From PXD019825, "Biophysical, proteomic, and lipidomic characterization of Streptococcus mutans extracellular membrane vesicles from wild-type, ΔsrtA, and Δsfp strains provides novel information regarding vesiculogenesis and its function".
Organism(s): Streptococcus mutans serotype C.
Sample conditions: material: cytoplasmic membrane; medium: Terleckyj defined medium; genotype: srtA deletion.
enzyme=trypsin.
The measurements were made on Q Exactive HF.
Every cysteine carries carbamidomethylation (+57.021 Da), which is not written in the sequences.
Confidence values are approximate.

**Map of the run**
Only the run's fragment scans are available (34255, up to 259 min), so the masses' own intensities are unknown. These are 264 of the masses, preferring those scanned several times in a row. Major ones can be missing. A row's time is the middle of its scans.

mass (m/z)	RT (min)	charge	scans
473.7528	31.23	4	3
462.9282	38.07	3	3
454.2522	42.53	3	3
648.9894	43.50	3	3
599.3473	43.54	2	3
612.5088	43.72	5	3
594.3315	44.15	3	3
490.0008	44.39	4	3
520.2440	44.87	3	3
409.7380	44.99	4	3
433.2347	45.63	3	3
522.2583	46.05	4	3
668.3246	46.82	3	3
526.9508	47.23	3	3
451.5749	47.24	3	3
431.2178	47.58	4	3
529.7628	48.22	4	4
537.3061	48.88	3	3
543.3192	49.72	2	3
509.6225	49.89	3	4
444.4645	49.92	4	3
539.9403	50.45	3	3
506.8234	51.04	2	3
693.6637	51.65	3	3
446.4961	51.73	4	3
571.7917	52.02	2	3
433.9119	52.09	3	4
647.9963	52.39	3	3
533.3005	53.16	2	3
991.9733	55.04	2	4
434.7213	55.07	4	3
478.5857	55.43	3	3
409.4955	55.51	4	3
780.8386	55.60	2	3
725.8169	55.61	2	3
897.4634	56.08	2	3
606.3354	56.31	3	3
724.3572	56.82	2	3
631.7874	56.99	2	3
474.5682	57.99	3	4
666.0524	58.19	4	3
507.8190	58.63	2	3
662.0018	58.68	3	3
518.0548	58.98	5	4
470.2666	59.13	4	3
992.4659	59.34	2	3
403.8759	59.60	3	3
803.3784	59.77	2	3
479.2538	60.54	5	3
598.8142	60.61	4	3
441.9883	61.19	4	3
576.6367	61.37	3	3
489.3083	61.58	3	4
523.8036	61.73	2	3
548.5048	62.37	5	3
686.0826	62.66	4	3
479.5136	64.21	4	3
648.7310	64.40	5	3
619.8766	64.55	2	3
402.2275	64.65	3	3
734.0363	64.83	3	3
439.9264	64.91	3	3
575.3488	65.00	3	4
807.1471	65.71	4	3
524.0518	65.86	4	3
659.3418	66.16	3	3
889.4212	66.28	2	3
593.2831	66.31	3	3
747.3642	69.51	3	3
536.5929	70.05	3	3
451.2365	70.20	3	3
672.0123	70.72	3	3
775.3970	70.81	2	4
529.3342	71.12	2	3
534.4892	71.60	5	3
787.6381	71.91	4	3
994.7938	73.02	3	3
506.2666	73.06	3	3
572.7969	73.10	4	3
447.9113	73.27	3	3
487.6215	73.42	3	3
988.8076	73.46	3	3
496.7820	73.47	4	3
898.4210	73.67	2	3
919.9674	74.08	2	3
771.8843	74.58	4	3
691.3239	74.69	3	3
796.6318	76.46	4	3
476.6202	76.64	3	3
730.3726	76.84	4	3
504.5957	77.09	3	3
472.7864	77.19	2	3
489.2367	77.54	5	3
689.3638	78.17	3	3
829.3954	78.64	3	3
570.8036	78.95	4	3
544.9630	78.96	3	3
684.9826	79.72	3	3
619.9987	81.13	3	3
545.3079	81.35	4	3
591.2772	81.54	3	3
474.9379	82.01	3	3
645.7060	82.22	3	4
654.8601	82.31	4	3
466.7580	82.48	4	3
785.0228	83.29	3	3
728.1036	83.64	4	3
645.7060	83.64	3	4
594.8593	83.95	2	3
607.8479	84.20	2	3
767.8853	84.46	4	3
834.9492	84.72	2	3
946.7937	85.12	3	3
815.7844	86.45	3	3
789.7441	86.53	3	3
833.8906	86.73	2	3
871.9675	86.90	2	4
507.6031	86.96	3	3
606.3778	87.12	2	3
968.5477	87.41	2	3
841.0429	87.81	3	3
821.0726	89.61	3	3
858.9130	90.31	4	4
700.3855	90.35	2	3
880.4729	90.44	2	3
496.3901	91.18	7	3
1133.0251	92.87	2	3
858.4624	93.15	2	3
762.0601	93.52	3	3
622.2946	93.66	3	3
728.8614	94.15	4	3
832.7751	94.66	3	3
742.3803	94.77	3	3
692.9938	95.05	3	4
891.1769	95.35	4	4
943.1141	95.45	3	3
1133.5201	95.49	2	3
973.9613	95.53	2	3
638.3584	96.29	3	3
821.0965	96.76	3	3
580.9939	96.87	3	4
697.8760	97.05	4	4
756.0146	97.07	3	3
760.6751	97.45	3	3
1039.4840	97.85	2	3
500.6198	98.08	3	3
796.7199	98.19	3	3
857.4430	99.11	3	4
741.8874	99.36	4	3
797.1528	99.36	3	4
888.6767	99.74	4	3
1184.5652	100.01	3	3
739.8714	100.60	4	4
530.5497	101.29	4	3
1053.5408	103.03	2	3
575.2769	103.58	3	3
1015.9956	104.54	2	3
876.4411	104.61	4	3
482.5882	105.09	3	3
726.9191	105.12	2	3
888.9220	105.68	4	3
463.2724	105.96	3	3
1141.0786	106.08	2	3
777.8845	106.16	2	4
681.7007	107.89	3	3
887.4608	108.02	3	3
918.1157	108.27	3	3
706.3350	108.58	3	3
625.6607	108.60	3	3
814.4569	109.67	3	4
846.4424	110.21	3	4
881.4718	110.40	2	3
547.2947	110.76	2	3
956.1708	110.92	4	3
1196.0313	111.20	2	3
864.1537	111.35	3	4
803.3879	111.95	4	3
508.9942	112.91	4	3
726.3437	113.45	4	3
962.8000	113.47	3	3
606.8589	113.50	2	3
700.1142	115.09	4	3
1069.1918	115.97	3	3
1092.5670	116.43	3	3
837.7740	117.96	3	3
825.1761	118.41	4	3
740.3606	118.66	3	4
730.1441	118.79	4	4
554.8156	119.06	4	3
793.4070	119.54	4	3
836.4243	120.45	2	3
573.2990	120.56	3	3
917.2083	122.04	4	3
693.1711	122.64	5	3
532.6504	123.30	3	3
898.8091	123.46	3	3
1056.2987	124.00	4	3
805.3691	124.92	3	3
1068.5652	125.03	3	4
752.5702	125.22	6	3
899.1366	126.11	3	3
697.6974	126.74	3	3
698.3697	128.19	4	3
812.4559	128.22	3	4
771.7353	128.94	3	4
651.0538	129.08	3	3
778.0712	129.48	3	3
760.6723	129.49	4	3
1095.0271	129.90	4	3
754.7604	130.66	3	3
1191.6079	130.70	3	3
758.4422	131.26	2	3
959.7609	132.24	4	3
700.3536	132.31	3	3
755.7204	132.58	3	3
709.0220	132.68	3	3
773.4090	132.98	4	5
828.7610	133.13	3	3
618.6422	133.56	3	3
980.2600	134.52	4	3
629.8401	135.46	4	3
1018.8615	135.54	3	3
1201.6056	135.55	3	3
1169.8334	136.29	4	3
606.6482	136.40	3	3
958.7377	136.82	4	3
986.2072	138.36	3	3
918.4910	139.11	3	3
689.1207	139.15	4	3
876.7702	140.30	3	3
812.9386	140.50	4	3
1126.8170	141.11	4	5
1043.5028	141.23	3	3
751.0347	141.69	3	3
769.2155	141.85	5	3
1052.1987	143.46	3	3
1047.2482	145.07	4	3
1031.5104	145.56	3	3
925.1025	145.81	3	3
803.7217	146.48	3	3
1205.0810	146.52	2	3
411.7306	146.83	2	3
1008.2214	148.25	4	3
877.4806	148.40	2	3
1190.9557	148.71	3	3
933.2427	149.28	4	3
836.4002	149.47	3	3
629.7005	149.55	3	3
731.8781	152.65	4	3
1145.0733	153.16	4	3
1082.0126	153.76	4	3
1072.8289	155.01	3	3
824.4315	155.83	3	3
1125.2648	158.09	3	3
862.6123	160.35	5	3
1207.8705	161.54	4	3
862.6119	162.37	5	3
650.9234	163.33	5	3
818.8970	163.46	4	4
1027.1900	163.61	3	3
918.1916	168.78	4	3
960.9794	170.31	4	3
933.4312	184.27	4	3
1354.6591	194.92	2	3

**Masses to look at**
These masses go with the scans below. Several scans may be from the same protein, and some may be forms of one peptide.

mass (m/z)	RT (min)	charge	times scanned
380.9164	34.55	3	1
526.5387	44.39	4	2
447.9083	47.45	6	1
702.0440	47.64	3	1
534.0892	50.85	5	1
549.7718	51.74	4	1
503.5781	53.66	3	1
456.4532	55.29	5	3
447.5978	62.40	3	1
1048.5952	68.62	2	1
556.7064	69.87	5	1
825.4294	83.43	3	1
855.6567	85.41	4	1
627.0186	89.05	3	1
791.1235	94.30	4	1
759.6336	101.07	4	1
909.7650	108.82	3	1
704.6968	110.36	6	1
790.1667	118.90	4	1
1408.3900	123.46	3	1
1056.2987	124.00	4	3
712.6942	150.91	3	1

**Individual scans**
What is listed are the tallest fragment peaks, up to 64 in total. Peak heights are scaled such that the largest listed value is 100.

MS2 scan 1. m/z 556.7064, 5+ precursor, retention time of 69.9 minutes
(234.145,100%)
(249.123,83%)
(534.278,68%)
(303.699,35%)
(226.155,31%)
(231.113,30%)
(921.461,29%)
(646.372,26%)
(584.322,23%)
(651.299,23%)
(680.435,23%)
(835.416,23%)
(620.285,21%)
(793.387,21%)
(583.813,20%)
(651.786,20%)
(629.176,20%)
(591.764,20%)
Candidate sequences:
1. EFPKVIEIKIEGTEVTLHRPNDSK	uncertain
Assigned peaks:
226.16 → internal PK
234.15 → y2
249.12 → a2
534.28 → y9^2+
583.81 → y10^2+
680.44 → internal PKVIEI
835.42 → y7-H2O

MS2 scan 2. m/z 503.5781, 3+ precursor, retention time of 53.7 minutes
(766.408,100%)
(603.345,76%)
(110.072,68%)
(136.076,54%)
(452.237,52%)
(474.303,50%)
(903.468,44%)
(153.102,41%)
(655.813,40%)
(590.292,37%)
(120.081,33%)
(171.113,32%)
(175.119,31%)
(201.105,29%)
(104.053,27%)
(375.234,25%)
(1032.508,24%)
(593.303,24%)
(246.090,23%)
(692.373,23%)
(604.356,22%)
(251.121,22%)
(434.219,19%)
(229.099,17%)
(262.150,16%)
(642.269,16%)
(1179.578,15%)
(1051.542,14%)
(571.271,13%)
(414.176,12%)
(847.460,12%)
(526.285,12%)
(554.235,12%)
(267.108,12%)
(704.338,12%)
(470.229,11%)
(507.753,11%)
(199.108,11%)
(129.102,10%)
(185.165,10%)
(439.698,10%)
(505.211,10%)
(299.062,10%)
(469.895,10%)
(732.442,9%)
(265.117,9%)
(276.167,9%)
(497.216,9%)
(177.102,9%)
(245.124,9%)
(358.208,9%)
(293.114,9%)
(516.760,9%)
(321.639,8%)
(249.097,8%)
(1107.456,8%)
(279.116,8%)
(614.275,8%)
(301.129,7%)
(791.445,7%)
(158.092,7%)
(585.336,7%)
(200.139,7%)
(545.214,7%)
Candidate sequences:
1. TPMFEHYEVISR	secure
Assigned peaks:
104.05 → imm(M)
110.07 → imm(H)
120.08 → imm(F)
136.08 → imm(Y)
158.09 → y1-NH3
171.11 → a2
175.12 → y1
199.11 → b2
201.11 → internal PM-CO
229.10 → internal PM
245.12 → y2-NH3
249.10 → internal EH-H2O
251.12 → internal MF-CO
262.15 → y2
265.12 → internal YE-CO
267.11 → internal EH
279.12 → internal MF
293.11 → internal YE
301.13 → internal HY
358.21 → y3-NH3
375.23 → y3
414.18 → internal FEH
452.24 → y7^2+
469.90 → y11^3+
470.23 → y11^3+ M+1
474.30 → y4
505.21 → internal PMFE
507.75 → y8-H2O^2+
516.76 → y8^2+
545.21 → internal MFEH
585.34 → y5-H2O
590.29 → y9^2+
603.35 → y5
642.27 → internal PMFEH
655.81 → y10^2+
704.34 → y11^2+
766.41 → y6
903.47 → y7
1032.51 → y8
1179.58 → y9
Probable second peptide in the scan: HGIEGVVVIGGDGSYHGAMR [z=4] - y4 434.22, b6 593.30, b7 692.37, b8 791.45, y11 1107.46

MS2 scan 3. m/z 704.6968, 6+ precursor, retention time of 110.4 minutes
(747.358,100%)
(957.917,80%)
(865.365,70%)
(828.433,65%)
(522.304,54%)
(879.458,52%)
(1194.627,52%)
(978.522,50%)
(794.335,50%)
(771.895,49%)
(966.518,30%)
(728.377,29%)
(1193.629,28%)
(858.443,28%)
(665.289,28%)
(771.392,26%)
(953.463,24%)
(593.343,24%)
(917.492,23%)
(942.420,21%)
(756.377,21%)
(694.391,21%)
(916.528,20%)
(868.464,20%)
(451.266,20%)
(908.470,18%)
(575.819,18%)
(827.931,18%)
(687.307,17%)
Candidate sequences:
1. SHPDEVEAPEGITFEVPTATAIVVN(deam)GINKEVVGQTAAYIR	favoured
2. SHPDEVEAPEGITFEVPTATAIVVNGIN(deam)KEVVGQTAAYIR	outside chance
Assigned peaks for the first candidate:
451.27 → y3
522.30 → y4
593.34 → y5
665.29 → b6
694.39 → y6
794.34 → b7
858.44 → y16-H2O^2+
865.37 → b8
879.46 → y8
908.47 → y17-NH3^2+
966.52 → y18^2+
978.52 → y9

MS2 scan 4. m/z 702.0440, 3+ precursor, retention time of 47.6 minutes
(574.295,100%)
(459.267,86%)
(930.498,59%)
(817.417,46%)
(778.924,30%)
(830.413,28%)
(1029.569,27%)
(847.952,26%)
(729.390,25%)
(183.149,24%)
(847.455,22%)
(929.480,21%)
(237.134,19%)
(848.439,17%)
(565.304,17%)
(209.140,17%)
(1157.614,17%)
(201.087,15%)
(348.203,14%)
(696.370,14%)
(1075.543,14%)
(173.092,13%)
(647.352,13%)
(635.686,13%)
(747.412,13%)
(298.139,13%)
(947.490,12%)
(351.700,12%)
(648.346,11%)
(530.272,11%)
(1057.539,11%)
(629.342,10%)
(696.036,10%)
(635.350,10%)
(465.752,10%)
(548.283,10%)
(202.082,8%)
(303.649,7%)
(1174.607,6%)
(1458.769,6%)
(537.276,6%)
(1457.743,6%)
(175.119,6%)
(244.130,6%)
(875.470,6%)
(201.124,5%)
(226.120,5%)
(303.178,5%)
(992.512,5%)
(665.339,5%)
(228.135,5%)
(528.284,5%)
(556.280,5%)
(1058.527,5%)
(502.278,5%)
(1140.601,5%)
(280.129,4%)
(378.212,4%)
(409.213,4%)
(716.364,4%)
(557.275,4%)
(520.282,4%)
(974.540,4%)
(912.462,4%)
Candidate sequences:
1. EAPIHVSNVQVLDKN(deam)GVAGR	secure
Assigned peaks:
173.09 → a2
175.12 → y1
201.09 → b2
202.08 → internal SN
209.14 → internal HV-CO
228.14 → internal VQ
237.13 → internal HV
244.13 → internal DK
280.13 → b3-H2O
298.14 → b3
303.18 → y3
348.20 → internal PIH
351.70 → y7^2+
409.21 → y8^2+
459.27 → y5
465.75 → y9^2+
530.27 → b5-H2O
548.28 → b5
557.28 → y6-NH3
574.30 → y6
629.34 → b6-H2O
635.35 → b12-H2O^2+
647.35 → b6
648.35 → internal PIHVSN
696.04 → prec-H2O^3+
696.37 → prec-NH3^3+
716.36 → b7-H2O
729.39 → y14^2+
778.92 → y15^2+
817.42 → y8
830.41 → b8-H2O
847.46 → y16^2+
847.95 → y16^2+ M+1
848.44 → b8
929.48 → b9-H2O
930.50 → y9
947.49 → b9
1029.57 → y10
1057.54 → b10-H2O
1058.53 → b10-NH3
1075.54 → b10
1140.60 → y11-NH3
1157.61 → y11
1174.61 → b11

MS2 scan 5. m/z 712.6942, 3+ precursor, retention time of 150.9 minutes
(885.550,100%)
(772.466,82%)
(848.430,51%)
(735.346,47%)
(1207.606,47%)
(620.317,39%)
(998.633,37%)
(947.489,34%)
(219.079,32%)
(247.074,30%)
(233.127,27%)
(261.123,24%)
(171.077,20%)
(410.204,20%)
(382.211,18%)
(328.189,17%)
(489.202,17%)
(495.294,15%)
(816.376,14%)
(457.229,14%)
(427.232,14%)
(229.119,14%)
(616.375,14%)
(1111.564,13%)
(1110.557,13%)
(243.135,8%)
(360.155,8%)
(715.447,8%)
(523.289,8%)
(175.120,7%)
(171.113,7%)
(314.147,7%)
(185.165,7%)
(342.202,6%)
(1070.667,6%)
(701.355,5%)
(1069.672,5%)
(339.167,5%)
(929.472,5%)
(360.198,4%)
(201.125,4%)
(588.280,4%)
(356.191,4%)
Candidate sequences:
1. DMLEVLDIPYVIDTNMVR	secure
Assigned peaks:
175.12 → y1
201.13 → internal EV-CO
219.08 → a2
229.12 → internal EV
233.13 → internal PY-CO
243.14 → internal LE
247.07 → b2
261.12 → internal PY
328.19 → internal VLD
342.20 → internal LEV
360.16 → b3
457.23 → internal EVLD
489.20 → b4
588.28 → b5
620.32 → y5
701.36 → b6
735.35 → y6
816.38 → b7
848.43 → y7
929.47 → b8
947.49 → y8
1110.56 → y9
1111.56 → y9 M+1
1207.61 → y10
Probable second peptide in the scan: LGANAILGVSIAVAR [z=2] - b2 171.11, b4 356.19, b5 427.23, y6 616.38, y7 715.45, y8 772.47, y9 885.55, y10 998.63, y11 1069.67

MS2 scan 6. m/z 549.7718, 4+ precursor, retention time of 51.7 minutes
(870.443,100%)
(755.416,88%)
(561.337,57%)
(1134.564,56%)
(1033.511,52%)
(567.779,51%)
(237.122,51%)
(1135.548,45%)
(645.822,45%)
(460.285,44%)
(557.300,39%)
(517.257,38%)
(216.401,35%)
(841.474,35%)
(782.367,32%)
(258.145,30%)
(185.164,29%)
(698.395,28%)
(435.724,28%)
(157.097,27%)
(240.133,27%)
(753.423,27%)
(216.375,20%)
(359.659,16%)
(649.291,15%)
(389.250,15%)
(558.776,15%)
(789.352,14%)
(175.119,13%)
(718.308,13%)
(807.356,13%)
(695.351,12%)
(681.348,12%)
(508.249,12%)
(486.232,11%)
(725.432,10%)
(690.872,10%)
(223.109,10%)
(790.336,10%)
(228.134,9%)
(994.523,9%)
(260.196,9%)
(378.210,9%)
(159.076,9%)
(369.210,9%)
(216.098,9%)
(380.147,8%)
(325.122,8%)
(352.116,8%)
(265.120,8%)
Candidate sequences: no reliable match

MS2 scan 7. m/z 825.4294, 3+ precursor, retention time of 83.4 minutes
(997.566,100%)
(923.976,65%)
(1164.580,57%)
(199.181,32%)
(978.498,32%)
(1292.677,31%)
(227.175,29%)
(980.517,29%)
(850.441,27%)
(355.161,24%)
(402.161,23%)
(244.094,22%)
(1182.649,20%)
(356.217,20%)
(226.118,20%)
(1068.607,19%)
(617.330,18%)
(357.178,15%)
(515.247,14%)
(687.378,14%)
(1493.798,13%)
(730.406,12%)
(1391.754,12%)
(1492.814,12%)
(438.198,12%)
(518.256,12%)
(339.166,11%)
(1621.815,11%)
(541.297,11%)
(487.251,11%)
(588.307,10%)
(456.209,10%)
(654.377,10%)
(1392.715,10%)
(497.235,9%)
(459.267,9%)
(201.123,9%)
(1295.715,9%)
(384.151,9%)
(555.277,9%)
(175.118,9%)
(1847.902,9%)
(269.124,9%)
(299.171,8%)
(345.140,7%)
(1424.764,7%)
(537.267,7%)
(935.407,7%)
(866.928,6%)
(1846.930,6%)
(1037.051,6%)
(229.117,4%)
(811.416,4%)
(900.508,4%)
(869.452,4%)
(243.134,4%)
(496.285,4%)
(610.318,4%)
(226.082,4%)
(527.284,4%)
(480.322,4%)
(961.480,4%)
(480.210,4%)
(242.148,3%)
Candidate sequences:
1. GTQDILPQETVKWQYVENVAR	secure
Assigned peaks:
175.12 → y1
201.12 → internal TV
226.12 → internal PQ
229.12 → internal DI
244.09 → internal QD
269.12 → b3-H2O
345.14 → internal TQD
355.16 → internal PQE
357.18 → internal QDI
384.15 → b4-H2O
402.16 → b4
456.21 → internal PQET
459.27 → y4
487.25 → a5
497.24 → b5-H2O
515.25 → b5
555.28 → internal PQETV
588.31 → y5
610.32 → b6-H2O
687.38 → y6
811.42 → y13^2+
850.44 → y7
866.93 → y14-NH3^2+
923.98 → y15^2+
961.48 → y8-NH3
978.50 → y8
980.52 → y16^2+
1037.05 → y17^2+
1164.58 → y9
1292.68 → y10
1391.75 → y11
1621.82 → y13
1846.93 → y15
Probable second peptide in the scan: LLELNAPGIIVQNEK [z=2] - b2 227.18, b3 356.22, y4 518.26, b6 654.38, y6 730.41, y8 900.51, y9 997.57, y10 1068.61, y11 1182.65, y13 1424.76

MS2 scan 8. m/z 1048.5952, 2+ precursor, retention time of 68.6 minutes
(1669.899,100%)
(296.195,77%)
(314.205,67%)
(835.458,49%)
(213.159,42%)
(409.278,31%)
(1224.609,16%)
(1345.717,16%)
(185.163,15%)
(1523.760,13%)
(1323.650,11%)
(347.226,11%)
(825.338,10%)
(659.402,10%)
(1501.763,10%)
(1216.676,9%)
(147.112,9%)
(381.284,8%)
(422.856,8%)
Candidate sequences:
1. VITLPAGVEVTNKDNVVTVK	probable
Assigned peaks:
147.11 → y1
185.16 → a2
213.16 → b2
296.20 → b3-H2O
314.21 → b3
347.23 → y3
409.28 → b4-H2O
659.40 → y6
835.46 → y16^2+
1216.68 → y11
1345.72 → y12
1669.90 → y16

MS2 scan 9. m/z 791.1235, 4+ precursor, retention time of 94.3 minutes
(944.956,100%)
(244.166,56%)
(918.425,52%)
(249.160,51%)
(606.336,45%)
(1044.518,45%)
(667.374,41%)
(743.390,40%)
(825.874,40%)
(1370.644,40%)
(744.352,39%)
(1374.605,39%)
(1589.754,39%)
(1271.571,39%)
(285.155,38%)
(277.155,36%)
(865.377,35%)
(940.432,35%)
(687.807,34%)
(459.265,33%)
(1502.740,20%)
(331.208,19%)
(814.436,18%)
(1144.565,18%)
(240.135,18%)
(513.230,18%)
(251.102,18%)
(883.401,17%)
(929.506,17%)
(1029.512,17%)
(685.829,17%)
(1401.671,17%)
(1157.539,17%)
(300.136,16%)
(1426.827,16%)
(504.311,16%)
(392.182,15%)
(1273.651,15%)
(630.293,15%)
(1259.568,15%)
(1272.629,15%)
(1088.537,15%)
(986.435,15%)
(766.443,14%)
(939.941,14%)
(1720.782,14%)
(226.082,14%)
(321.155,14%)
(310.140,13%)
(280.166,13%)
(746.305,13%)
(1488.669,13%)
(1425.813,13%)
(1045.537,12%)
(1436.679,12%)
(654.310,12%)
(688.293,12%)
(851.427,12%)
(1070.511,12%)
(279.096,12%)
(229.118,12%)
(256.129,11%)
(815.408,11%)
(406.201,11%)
Candidate sequences:
1. EDKEAVENAPSILDYLDDDSQAHFQGVR	secure
Assigned peaks:
256.13 → internal APS
285.16 → internal QGV
331.21 → y3
392.18 → b7-H2O^2+
459.27 → y4
606.34 → y5
630.29 → y11^2+
654.31 → b6-H2O
687.81 → y12^2+
743.39 → y6
744.35 → y13^2+
814.44 → y7
825.87 → y14^2+
883.40 → y15^2+
939.94 → y16^2+
986.44 → b9
1029.51 → y9
1088.54 → y19^2+
1144.57 → y10
1259.57 → y11
1374.61 → y12

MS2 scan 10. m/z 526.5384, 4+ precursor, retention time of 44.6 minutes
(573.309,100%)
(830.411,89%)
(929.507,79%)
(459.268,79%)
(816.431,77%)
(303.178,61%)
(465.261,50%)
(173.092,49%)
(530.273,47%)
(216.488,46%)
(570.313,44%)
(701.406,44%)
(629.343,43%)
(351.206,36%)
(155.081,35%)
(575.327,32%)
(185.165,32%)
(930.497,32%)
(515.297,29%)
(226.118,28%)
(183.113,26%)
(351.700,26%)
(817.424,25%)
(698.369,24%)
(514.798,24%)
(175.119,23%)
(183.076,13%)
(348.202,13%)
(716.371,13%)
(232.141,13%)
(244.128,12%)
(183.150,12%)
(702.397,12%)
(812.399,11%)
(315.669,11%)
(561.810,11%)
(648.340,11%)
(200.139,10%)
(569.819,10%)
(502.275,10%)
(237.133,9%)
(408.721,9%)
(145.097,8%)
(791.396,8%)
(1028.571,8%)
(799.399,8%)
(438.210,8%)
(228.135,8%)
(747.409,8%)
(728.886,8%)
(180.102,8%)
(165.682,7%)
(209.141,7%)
Against scan 4, the neutral mass is about 0.99 Da lighter. Shared peaks include that scan's y1, y3 and y5. Moved by the same mass, divided by the ion's charge: that scan's y6 to 573.31, y7^2+ to 351.21, y8 to 816.43, y8^2+ to 408.72, y9 to 929.51.
Candidate sequences:
1. EAPIHVSNVQVLDKNGVAGR	secure
Assigned peaks:
173.09 → a2
175.12 → y1
183.08 → b2-H2O
200.14 → internal VQ-CO
209.14 → internal HV-CO
228.14 → internal VQ
232.14 → y2
237.13 → internal HV
244.13 → internal DK
303.18 → y3
348.20 → internal PIH
351.21 → y7^2+
408.72 → y8^2+
438.21 → internal HVSN
459.27 → y5
465.26 → y9^2+
514.80 → y10^2+
515.30 → y10^2+ M+1
530.27 → b5-H2O
569.82 → y11-H2O^2+
570.31 → y11-NH3^2+
573.31 → y6
629.34 → b6-H2O
701.41 → y7
716.37 → b7-H2O
799.40 → y8-NH3
816.43 → y8
830.41 → b8-H2O
929.51 → y9

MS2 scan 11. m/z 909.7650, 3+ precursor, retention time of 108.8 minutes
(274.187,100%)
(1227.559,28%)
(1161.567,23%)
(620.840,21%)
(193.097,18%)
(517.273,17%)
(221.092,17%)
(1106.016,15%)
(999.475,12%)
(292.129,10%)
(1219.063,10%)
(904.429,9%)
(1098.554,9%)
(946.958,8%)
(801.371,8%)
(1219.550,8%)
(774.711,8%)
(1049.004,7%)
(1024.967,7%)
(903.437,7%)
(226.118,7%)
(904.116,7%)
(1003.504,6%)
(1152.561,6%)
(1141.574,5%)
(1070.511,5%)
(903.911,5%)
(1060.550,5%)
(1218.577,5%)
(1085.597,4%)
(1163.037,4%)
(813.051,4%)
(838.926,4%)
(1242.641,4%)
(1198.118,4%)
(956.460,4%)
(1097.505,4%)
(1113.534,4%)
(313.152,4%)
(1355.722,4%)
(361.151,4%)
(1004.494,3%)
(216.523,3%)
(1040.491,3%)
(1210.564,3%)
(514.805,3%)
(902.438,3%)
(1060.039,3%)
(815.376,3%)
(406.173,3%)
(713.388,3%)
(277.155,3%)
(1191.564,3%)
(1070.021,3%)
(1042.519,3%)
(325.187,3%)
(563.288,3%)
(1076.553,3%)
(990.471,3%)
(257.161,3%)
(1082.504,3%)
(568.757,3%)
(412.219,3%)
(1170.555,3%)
Candidate sequences: none found

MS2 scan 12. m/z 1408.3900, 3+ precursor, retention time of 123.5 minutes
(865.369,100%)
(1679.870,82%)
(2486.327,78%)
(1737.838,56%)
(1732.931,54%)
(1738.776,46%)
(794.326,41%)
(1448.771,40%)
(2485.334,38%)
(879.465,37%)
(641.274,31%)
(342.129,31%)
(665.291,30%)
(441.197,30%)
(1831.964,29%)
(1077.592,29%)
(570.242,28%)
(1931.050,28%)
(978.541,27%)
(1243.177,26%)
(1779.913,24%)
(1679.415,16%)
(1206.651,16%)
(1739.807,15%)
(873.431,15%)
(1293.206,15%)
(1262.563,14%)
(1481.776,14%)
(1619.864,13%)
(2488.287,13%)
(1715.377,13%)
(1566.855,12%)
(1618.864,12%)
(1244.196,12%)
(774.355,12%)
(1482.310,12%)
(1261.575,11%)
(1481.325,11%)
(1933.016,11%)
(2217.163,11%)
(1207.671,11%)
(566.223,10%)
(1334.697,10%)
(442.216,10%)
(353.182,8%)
Candidate sequences: none found

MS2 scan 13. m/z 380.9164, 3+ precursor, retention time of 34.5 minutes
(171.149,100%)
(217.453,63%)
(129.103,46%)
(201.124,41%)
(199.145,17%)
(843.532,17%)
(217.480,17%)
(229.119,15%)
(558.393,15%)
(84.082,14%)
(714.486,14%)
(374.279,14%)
Candidate sequences:
1. VVVEGVAIVKK	secure
Assigned peaks:
84.08 → imm(K-NH3)
129.10 → y1-H2O
171.15 → a2
199.15 → b2
201.12 → internal VE-CO
229.12 → internal VE
374.28 → y3
558.39 → y5
714.49 → y7
843.53 → y8

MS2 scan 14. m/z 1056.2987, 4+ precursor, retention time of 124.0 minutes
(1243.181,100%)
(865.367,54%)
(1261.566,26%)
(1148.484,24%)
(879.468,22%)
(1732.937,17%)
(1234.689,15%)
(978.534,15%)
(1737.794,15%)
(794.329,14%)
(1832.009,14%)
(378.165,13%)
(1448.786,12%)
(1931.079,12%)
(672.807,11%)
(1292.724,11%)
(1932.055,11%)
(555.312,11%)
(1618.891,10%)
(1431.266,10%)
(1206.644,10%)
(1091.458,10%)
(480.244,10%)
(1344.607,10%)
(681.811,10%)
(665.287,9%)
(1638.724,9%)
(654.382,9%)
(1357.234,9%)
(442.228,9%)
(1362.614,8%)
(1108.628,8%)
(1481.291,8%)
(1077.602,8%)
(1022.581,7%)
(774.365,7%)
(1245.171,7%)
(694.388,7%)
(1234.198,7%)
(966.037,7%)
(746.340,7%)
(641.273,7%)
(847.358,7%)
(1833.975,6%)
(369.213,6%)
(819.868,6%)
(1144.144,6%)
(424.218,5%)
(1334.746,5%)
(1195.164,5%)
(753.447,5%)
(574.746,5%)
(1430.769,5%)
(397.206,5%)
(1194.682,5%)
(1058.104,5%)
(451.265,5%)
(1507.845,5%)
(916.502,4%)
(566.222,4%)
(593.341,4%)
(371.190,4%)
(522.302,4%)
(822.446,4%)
Candidate sequences:
1. SHPDEVEAPEGITFEVPTATAIVVNGINKEVVGQTAAYIR	secure
Assigned peaks:
369.21 → internal VPTA
371.19 → internal PTAT
378.17 → internal TFE
397.21 → internal VEAP
442.23 → internal PTATA
451.27 → y3
522.30 → y4
555.31 → internal PTATAI
566.22 → b5
574.75 → b11^2+
593.34 → y5
641.27 → internal PDEVEA
665.29 → b6
672.81 → b13-H2O^2+
681.81 → b13^2+
694.39 → y6
746.34 → b14-H2O^2+
794.33 → b7
819.87 → b15^2+
822.45 → y7
847.36 → b8-H2O
865.37 → b8
879.47 → y8
916.50 → y17^2+
966.04 → y18^2+
978.53 → y9
1022.58 → y19^2+
1058.10 → y20^2+
1077.60 → y10
1091.46 → b10
1108.63 → y21^2+
1144.14 → y22^2+
1148.48 → b11
1206.64 → y11
1234.20 → y24-H2O^2+
1234.69 → y24-NH3^2+
1243.18 → y24^2+
1261.57 → b12
1292.72 → y25^2+
1334.75 → y12
1344.61 → b13-H2O
1357.23 → y26^2+
1362.61 → b13
1430.77 → y27^2+
1431.27 → y27^2+ M+1
1448.79 → y13
1481.29 → y28^2+
1618.89 → y15
1638.72 → b15
1732.94 → y16
1737.79 → b16
1832.01 → y17
1931.08 → y18

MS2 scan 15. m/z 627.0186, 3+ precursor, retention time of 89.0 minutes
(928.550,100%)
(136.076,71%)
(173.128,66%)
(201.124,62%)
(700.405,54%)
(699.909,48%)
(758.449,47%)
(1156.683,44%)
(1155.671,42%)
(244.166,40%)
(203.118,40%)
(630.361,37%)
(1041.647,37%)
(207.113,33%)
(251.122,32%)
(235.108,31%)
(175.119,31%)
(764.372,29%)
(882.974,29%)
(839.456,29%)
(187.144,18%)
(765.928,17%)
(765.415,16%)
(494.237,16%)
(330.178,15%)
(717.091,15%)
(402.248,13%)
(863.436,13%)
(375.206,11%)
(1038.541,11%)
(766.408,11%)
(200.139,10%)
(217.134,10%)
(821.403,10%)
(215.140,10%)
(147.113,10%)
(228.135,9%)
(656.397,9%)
Candidate sequences: unknown

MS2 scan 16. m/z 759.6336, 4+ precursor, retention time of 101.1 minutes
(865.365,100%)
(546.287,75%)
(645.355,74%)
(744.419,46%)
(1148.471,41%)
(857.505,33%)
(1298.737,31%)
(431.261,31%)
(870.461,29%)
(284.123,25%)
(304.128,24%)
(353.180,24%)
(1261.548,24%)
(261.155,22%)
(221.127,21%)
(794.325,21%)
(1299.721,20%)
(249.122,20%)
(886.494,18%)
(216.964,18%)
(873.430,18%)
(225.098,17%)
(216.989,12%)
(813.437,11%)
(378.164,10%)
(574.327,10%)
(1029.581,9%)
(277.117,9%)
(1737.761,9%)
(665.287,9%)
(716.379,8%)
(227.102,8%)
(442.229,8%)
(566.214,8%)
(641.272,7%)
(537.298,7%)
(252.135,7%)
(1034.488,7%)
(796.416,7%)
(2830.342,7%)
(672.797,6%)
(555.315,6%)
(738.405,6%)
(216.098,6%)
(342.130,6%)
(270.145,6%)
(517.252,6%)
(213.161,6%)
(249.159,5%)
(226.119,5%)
Compared with scan 14, this peptide measures about 1186.66 Da lighter. Recurring here: scan 14's b5, b6, b7, b8, b11 and b12. Moved by the same mass: that scan's y16 to 546.29 (y5 here), y17 to 645.36 (y6 here), y18 to 744.42 (y7 here).
Candidate sequences:
1. SHPDEVEAPEGITFEVPTATAIVVN(deam)GINK	secure
Assigned peaks:
213.16 → internal IV
221.13 → internal TF-CO
225.10 → b2
227.10 → internal PE
249.12 → internal TF
252.14 → internal PTA-H2O
261.16 → y2
270.15 → internal PTA
277.12 → internal FE
284.12 → internal PEG
342.13 → internal PDE
378.16 → internal TFE
431.26 → y4
442.23 → internal PTATA
546.29 → y5
555.32 → internal PTATAI
566.21 → b5
641.27 → internal PDEVEA
645.36 → y6
665.29 → b6
672.80 → b13-H2O^2+
744.42 → y7
794.33 → b7
857.51 → y8
865.37 → b8
1029.58 → y10
1148.47 → b11
1261.55 → b12
1298.74 → y13

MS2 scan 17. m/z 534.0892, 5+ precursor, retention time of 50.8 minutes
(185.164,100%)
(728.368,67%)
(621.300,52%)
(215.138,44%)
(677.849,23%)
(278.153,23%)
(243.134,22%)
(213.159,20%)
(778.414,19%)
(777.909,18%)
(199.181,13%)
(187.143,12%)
Candidate sequences:
1. VIEIKIEGTEVTLHRPNDSKEMK	probable
Assigned peaks:
185.16 → a2
187.14 → internal TL-CO
213.16 → b2
215.14 → internal TL
243.13 → internal IE
278.15 → y2
621.30 → y10^2+
677.85 → y11^2+
728.37 → y12^2+
777.91 → y13^2+
778.41 → y13^2+ M+1

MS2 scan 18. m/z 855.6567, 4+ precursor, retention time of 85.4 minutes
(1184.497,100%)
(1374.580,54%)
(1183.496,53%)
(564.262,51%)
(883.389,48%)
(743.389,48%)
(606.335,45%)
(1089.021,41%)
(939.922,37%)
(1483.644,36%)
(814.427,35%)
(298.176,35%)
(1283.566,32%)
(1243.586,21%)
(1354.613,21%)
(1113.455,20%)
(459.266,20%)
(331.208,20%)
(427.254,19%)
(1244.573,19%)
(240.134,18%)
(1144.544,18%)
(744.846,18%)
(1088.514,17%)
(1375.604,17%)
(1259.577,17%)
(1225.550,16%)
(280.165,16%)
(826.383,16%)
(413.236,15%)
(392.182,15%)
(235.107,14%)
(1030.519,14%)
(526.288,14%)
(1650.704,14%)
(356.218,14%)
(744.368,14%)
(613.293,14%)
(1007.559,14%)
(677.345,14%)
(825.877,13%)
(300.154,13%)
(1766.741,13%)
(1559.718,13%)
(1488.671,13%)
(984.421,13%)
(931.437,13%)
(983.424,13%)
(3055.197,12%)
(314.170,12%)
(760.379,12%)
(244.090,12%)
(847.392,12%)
Candidate sequences:
1. EKEDKEAVENAPSILDYLDDDSQAHFQGVR at M+1	probable
Assigned peaks:
240.13 → b2-H2O
244.09 → internal EN
280.17 → internal PSI-H2O
298.18 → internal PSI
300.15 → internal EAV
331.21 → y3
392.18 → internal LDY
459.27 → y4
526.29 → internal PSILD
564.26 → y10-NH3^2+
606.34 → y5
743.39 → y6
814.43 → y7
825.88 → y14^2+
826.38 → b22^3+
883.39 → y15^2+
939.92 → y16^2+
1088.51 → y19^2+
1089.02 → y19^2+ M+1
1144.54 → y10
1243.59 → b11
1259.58 → y11

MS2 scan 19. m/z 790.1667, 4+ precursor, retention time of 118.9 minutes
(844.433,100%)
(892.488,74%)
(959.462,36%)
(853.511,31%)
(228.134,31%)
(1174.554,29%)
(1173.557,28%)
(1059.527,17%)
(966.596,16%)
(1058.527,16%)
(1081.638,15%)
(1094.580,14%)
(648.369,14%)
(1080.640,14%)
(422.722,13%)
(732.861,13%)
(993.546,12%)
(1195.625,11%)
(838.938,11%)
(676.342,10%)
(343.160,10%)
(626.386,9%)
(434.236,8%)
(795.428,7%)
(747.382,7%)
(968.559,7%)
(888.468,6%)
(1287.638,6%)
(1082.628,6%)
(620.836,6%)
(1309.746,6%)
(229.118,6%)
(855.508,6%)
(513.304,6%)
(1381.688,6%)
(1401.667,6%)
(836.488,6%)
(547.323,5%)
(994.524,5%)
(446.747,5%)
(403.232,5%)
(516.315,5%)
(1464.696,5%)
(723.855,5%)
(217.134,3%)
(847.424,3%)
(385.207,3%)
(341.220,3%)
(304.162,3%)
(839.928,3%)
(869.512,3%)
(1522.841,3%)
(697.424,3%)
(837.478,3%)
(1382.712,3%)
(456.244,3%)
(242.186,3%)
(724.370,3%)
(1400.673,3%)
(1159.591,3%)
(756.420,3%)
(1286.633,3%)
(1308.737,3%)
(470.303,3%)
Candidate sequences: not identified
A peptide near this m/z would explain some peaks: LNLKLDGVINIDVDPACLVER [z=3] - b2 228.13, y2 304.16, b3 341.22, y3 403.23, y4 516.32, y5 676.34, b6 697.42, y6 747.38, y7 844.43, b8 853.51, y8 959.46, b9 966.60, y9 1058.53, b10 1080.64, y10 1173.56, y11 1286.63, b14 1522.84

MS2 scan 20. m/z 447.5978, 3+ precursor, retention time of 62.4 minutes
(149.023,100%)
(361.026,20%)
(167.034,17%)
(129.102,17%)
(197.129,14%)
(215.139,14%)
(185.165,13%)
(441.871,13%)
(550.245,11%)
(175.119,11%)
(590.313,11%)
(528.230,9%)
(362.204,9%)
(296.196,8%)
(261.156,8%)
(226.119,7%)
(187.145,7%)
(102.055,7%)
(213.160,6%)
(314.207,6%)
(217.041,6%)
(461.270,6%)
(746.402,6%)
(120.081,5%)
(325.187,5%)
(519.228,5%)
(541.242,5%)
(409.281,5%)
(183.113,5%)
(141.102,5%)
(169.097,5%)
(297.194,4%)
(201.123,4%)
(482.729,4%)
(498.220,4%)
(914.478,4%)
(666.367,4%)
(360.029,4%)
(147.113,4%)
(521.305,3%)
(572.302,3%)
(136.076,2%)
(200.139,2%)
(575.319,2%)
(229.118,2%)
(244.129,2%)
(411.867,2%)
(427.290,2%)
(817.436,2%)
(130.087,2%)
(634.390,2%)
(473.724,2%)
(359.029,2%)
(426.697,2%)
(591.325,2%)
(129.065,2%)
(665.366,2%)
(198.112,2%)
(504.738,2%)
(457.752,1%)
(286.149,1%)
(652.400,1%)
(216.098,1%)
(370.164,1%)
Compared with scan 8, the neutral mass is about 755.40 Da lighter. The peaks in common include that scan's b2, b3 and y1. Shifted by that mass, divided by the ion's charge: that scan's y11 to 461.27 (y4 here), y12 to 590.31 (y5 here), y16^2+ to 457.75 (y9^2+ here).
Candidate sequences:
1. VITLPAGVEVTNK	secure
Assigned peaks:
102.06 → imm(E)
129.10 → y1-H2O
130.09 → y1-NH3
147.11 → y1
185.17 → a2
213.16 → b2
226.12 → internal PAG
244.13 → y2-NH3
261.16 → y2
296.20 → b3-H2O
314.21 → b3
325.19 → internal PAGV
362.20 → y3
409.28 → b4-H2O
427.29 → b4
457.75 → y9^2+
461.27 → y4
572.30 → y5-H2O
590.31 → y5
634.39 → b7-H2O
652.40 → b7
746.40 → y7
817.44 → y8

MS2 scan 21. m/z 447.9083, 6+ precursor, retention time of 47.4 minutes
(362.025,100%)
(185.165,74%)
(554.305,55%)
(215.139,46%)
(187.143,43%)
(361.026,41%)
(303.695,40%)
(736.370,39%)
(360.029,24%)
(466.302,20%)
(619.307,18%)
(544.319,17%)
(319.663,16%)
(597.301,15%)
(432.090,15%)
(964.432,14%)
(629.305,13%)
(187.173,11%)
Candidate sequences:
1. VIEIKIEGTEVTLHRPNDSKEM(ox)K	uncertain
Assigned peaks:
185.17 → a2
319.66 → y5^2+
597.30 → y10-CH4SO^2+
629.31 → y10^2+
736.37 → y12^2+
964.43 → y8

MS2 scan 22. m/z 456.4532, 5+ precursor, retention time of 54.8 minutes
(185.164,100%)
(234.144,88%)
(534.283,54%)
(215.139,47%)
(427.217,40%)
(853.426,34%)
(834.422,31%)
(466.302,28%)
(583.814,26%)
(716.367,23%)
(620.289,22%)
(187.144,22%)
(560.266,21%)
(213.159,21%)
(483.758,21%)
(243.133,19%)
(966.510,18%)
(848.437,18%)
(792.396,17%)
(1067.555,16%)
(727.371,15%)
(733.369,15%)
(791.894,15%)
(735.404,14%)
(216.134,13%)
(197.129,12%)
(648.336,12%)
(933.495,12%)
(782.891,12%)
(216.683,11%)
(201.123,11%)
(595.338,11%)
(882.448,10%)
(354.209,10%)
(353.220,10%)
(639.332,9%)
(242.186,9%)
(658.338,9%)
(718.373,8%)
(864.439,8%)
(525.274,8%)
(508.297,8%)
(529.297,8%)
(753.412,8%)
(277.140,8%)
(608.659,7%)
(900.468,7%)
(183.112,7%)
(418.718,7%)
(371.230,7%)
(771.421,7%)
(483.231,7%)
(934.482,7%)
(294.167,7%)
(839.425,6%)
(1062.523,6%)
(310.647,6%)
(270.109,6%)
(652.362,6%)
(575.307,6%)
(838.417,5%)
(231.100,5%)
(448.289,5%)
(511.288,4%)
Against scan 17, this peptide measures about 388.18 Da lighter. The peaks in common include scan 17's b2. Moved by the same mass, divided by the ion's charge: scan 17's y10^2+ to 427.22 (y7^2+ here), y11^2+ to 483.76 (y8^2+ here), y12^2+ to 534.28 (y9^2+ here), y13^2+ to 583.81 (y10^2+ here).
Candidate sequences:
1. VIEIKIEGTEVTLHRPNDSK	secure
Assigned peaks:
183.11 → internal VT-H2O
185.16 → a2
187.14 → internal TL-CO
197.13 → internal TL-H2O
201.12 → internal VT
213.16 → b2
215.14 → internal TL
216.13 → y2-H2O
234.14 → y2
242.19 → internal IK
243.13 → internal IE
294.17 → internal HR
353.22 → internal EIK-H2O
371.23 → internal EIK
427.22 → y7^2+
483.23 → internal RPND
483.76 → y8^2+
508.30 → internal TLHR
525.27 → y9-H2O^2+
534.28 → y9^2+
560.27 → y5
575.31 → y10-NH3^2+
583.81 → y10^2+
608.66 → y16^3+
639.33 → y11-H2O^2+
648.34 → y11^2+
716.37 → y6
718.37 → y13-H2O^2+
727.37 → y13^2+
782.89 → y14-H2O^2+
791.89 → y14^2+
792.40 → y14^2+ M+1
839.43 → y15-H2O^2+
848.44 → y15^2+
853.43 → y7
966.51 → y8
1067.56 → y9

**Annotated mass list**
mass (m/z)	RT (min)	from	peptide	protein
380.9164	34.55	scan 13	VVVEGVAIVKK	rplX
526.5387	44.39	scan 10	EAPIHVSNVQVLDKNGVAGR	rplX
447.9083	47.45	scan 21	VIEIKIEGTEVTLHRPNDSKEM(ox)K (uncertain)	rplF, if the peptide is right
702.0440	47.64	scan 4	EAPIHVSNVQVLDKN(deam)GVAGR	rplX
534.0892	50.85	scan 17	VIEIKIEGTEVTLHRPNDSKEMK	rplF
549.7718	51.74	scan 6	not assigned	-
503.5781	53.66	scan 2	TPMFEHYEVISR	a variant or close relative of hisS
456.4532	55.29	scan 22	VIEIKIEGTEVTLHRPNDSK	rplF
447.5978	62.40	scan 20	VITLPAGVEVTNK	rplF
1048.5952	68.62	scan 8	VITLPAGVEVTNKDNVVTVK	rplF
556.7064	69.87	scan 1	EFPKVIEIKIEGTEVTLHRPNDSK (uncertain)	rplF, if the peptide is right
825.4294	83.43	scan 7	GTQDILPQETVKWQYVENVAR	hisS
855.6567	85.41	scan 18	EKEDKEAVENAPSILDYLDDDSQAHFQGVR at M+1	hisS
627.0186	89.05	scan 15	not assigned	-
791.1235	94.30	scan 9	EDKEAVENAPSILDYLDDDSQAHFQGVR	hisS
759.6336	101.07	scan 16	SHPDEVEAPEGITFEVPTATAIVVN(deam)GINK	rplF
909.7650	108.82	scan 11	not assigned	-
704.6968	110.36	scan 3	SHPDEVEAPEGITFEVPTATAIVVN(deam)GINKEVVGQTAAYIR (uncertain)	rplF
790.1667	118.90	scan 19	not assigned	-
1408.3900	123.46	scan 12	not assigned	-
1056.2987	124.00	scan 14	SHPDEVEAPEGITFEVPTATAIVVNGINKEVVGQTAAYIR	rplF
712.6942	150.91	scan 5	DMLEVLDIPYVIDTNMVR	hisS

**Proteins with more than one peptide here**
- Scans 2, 5, 7, 9 and 18: 5 peptides of Histidine--tRNA ligase (hisS, Q8CWW2) or of its close relatives.
- Scans 3, 8, 14, 16, 17, 20 and 22: 6 peptides of Large ribosomal subunit protein uL6 (rplF, Q8DS28). These scans cover residues 8-27, 40-62 and 110-149 of its 178 residues. Scans 1 and 21 may belong here too.
- Scans 4, 10 and 13: 2 peptides of Large ribosomal subunit protein uL24 (rplX, Q8DS24). These scans cover residues 33-43 and 60-79 of its 101 residues.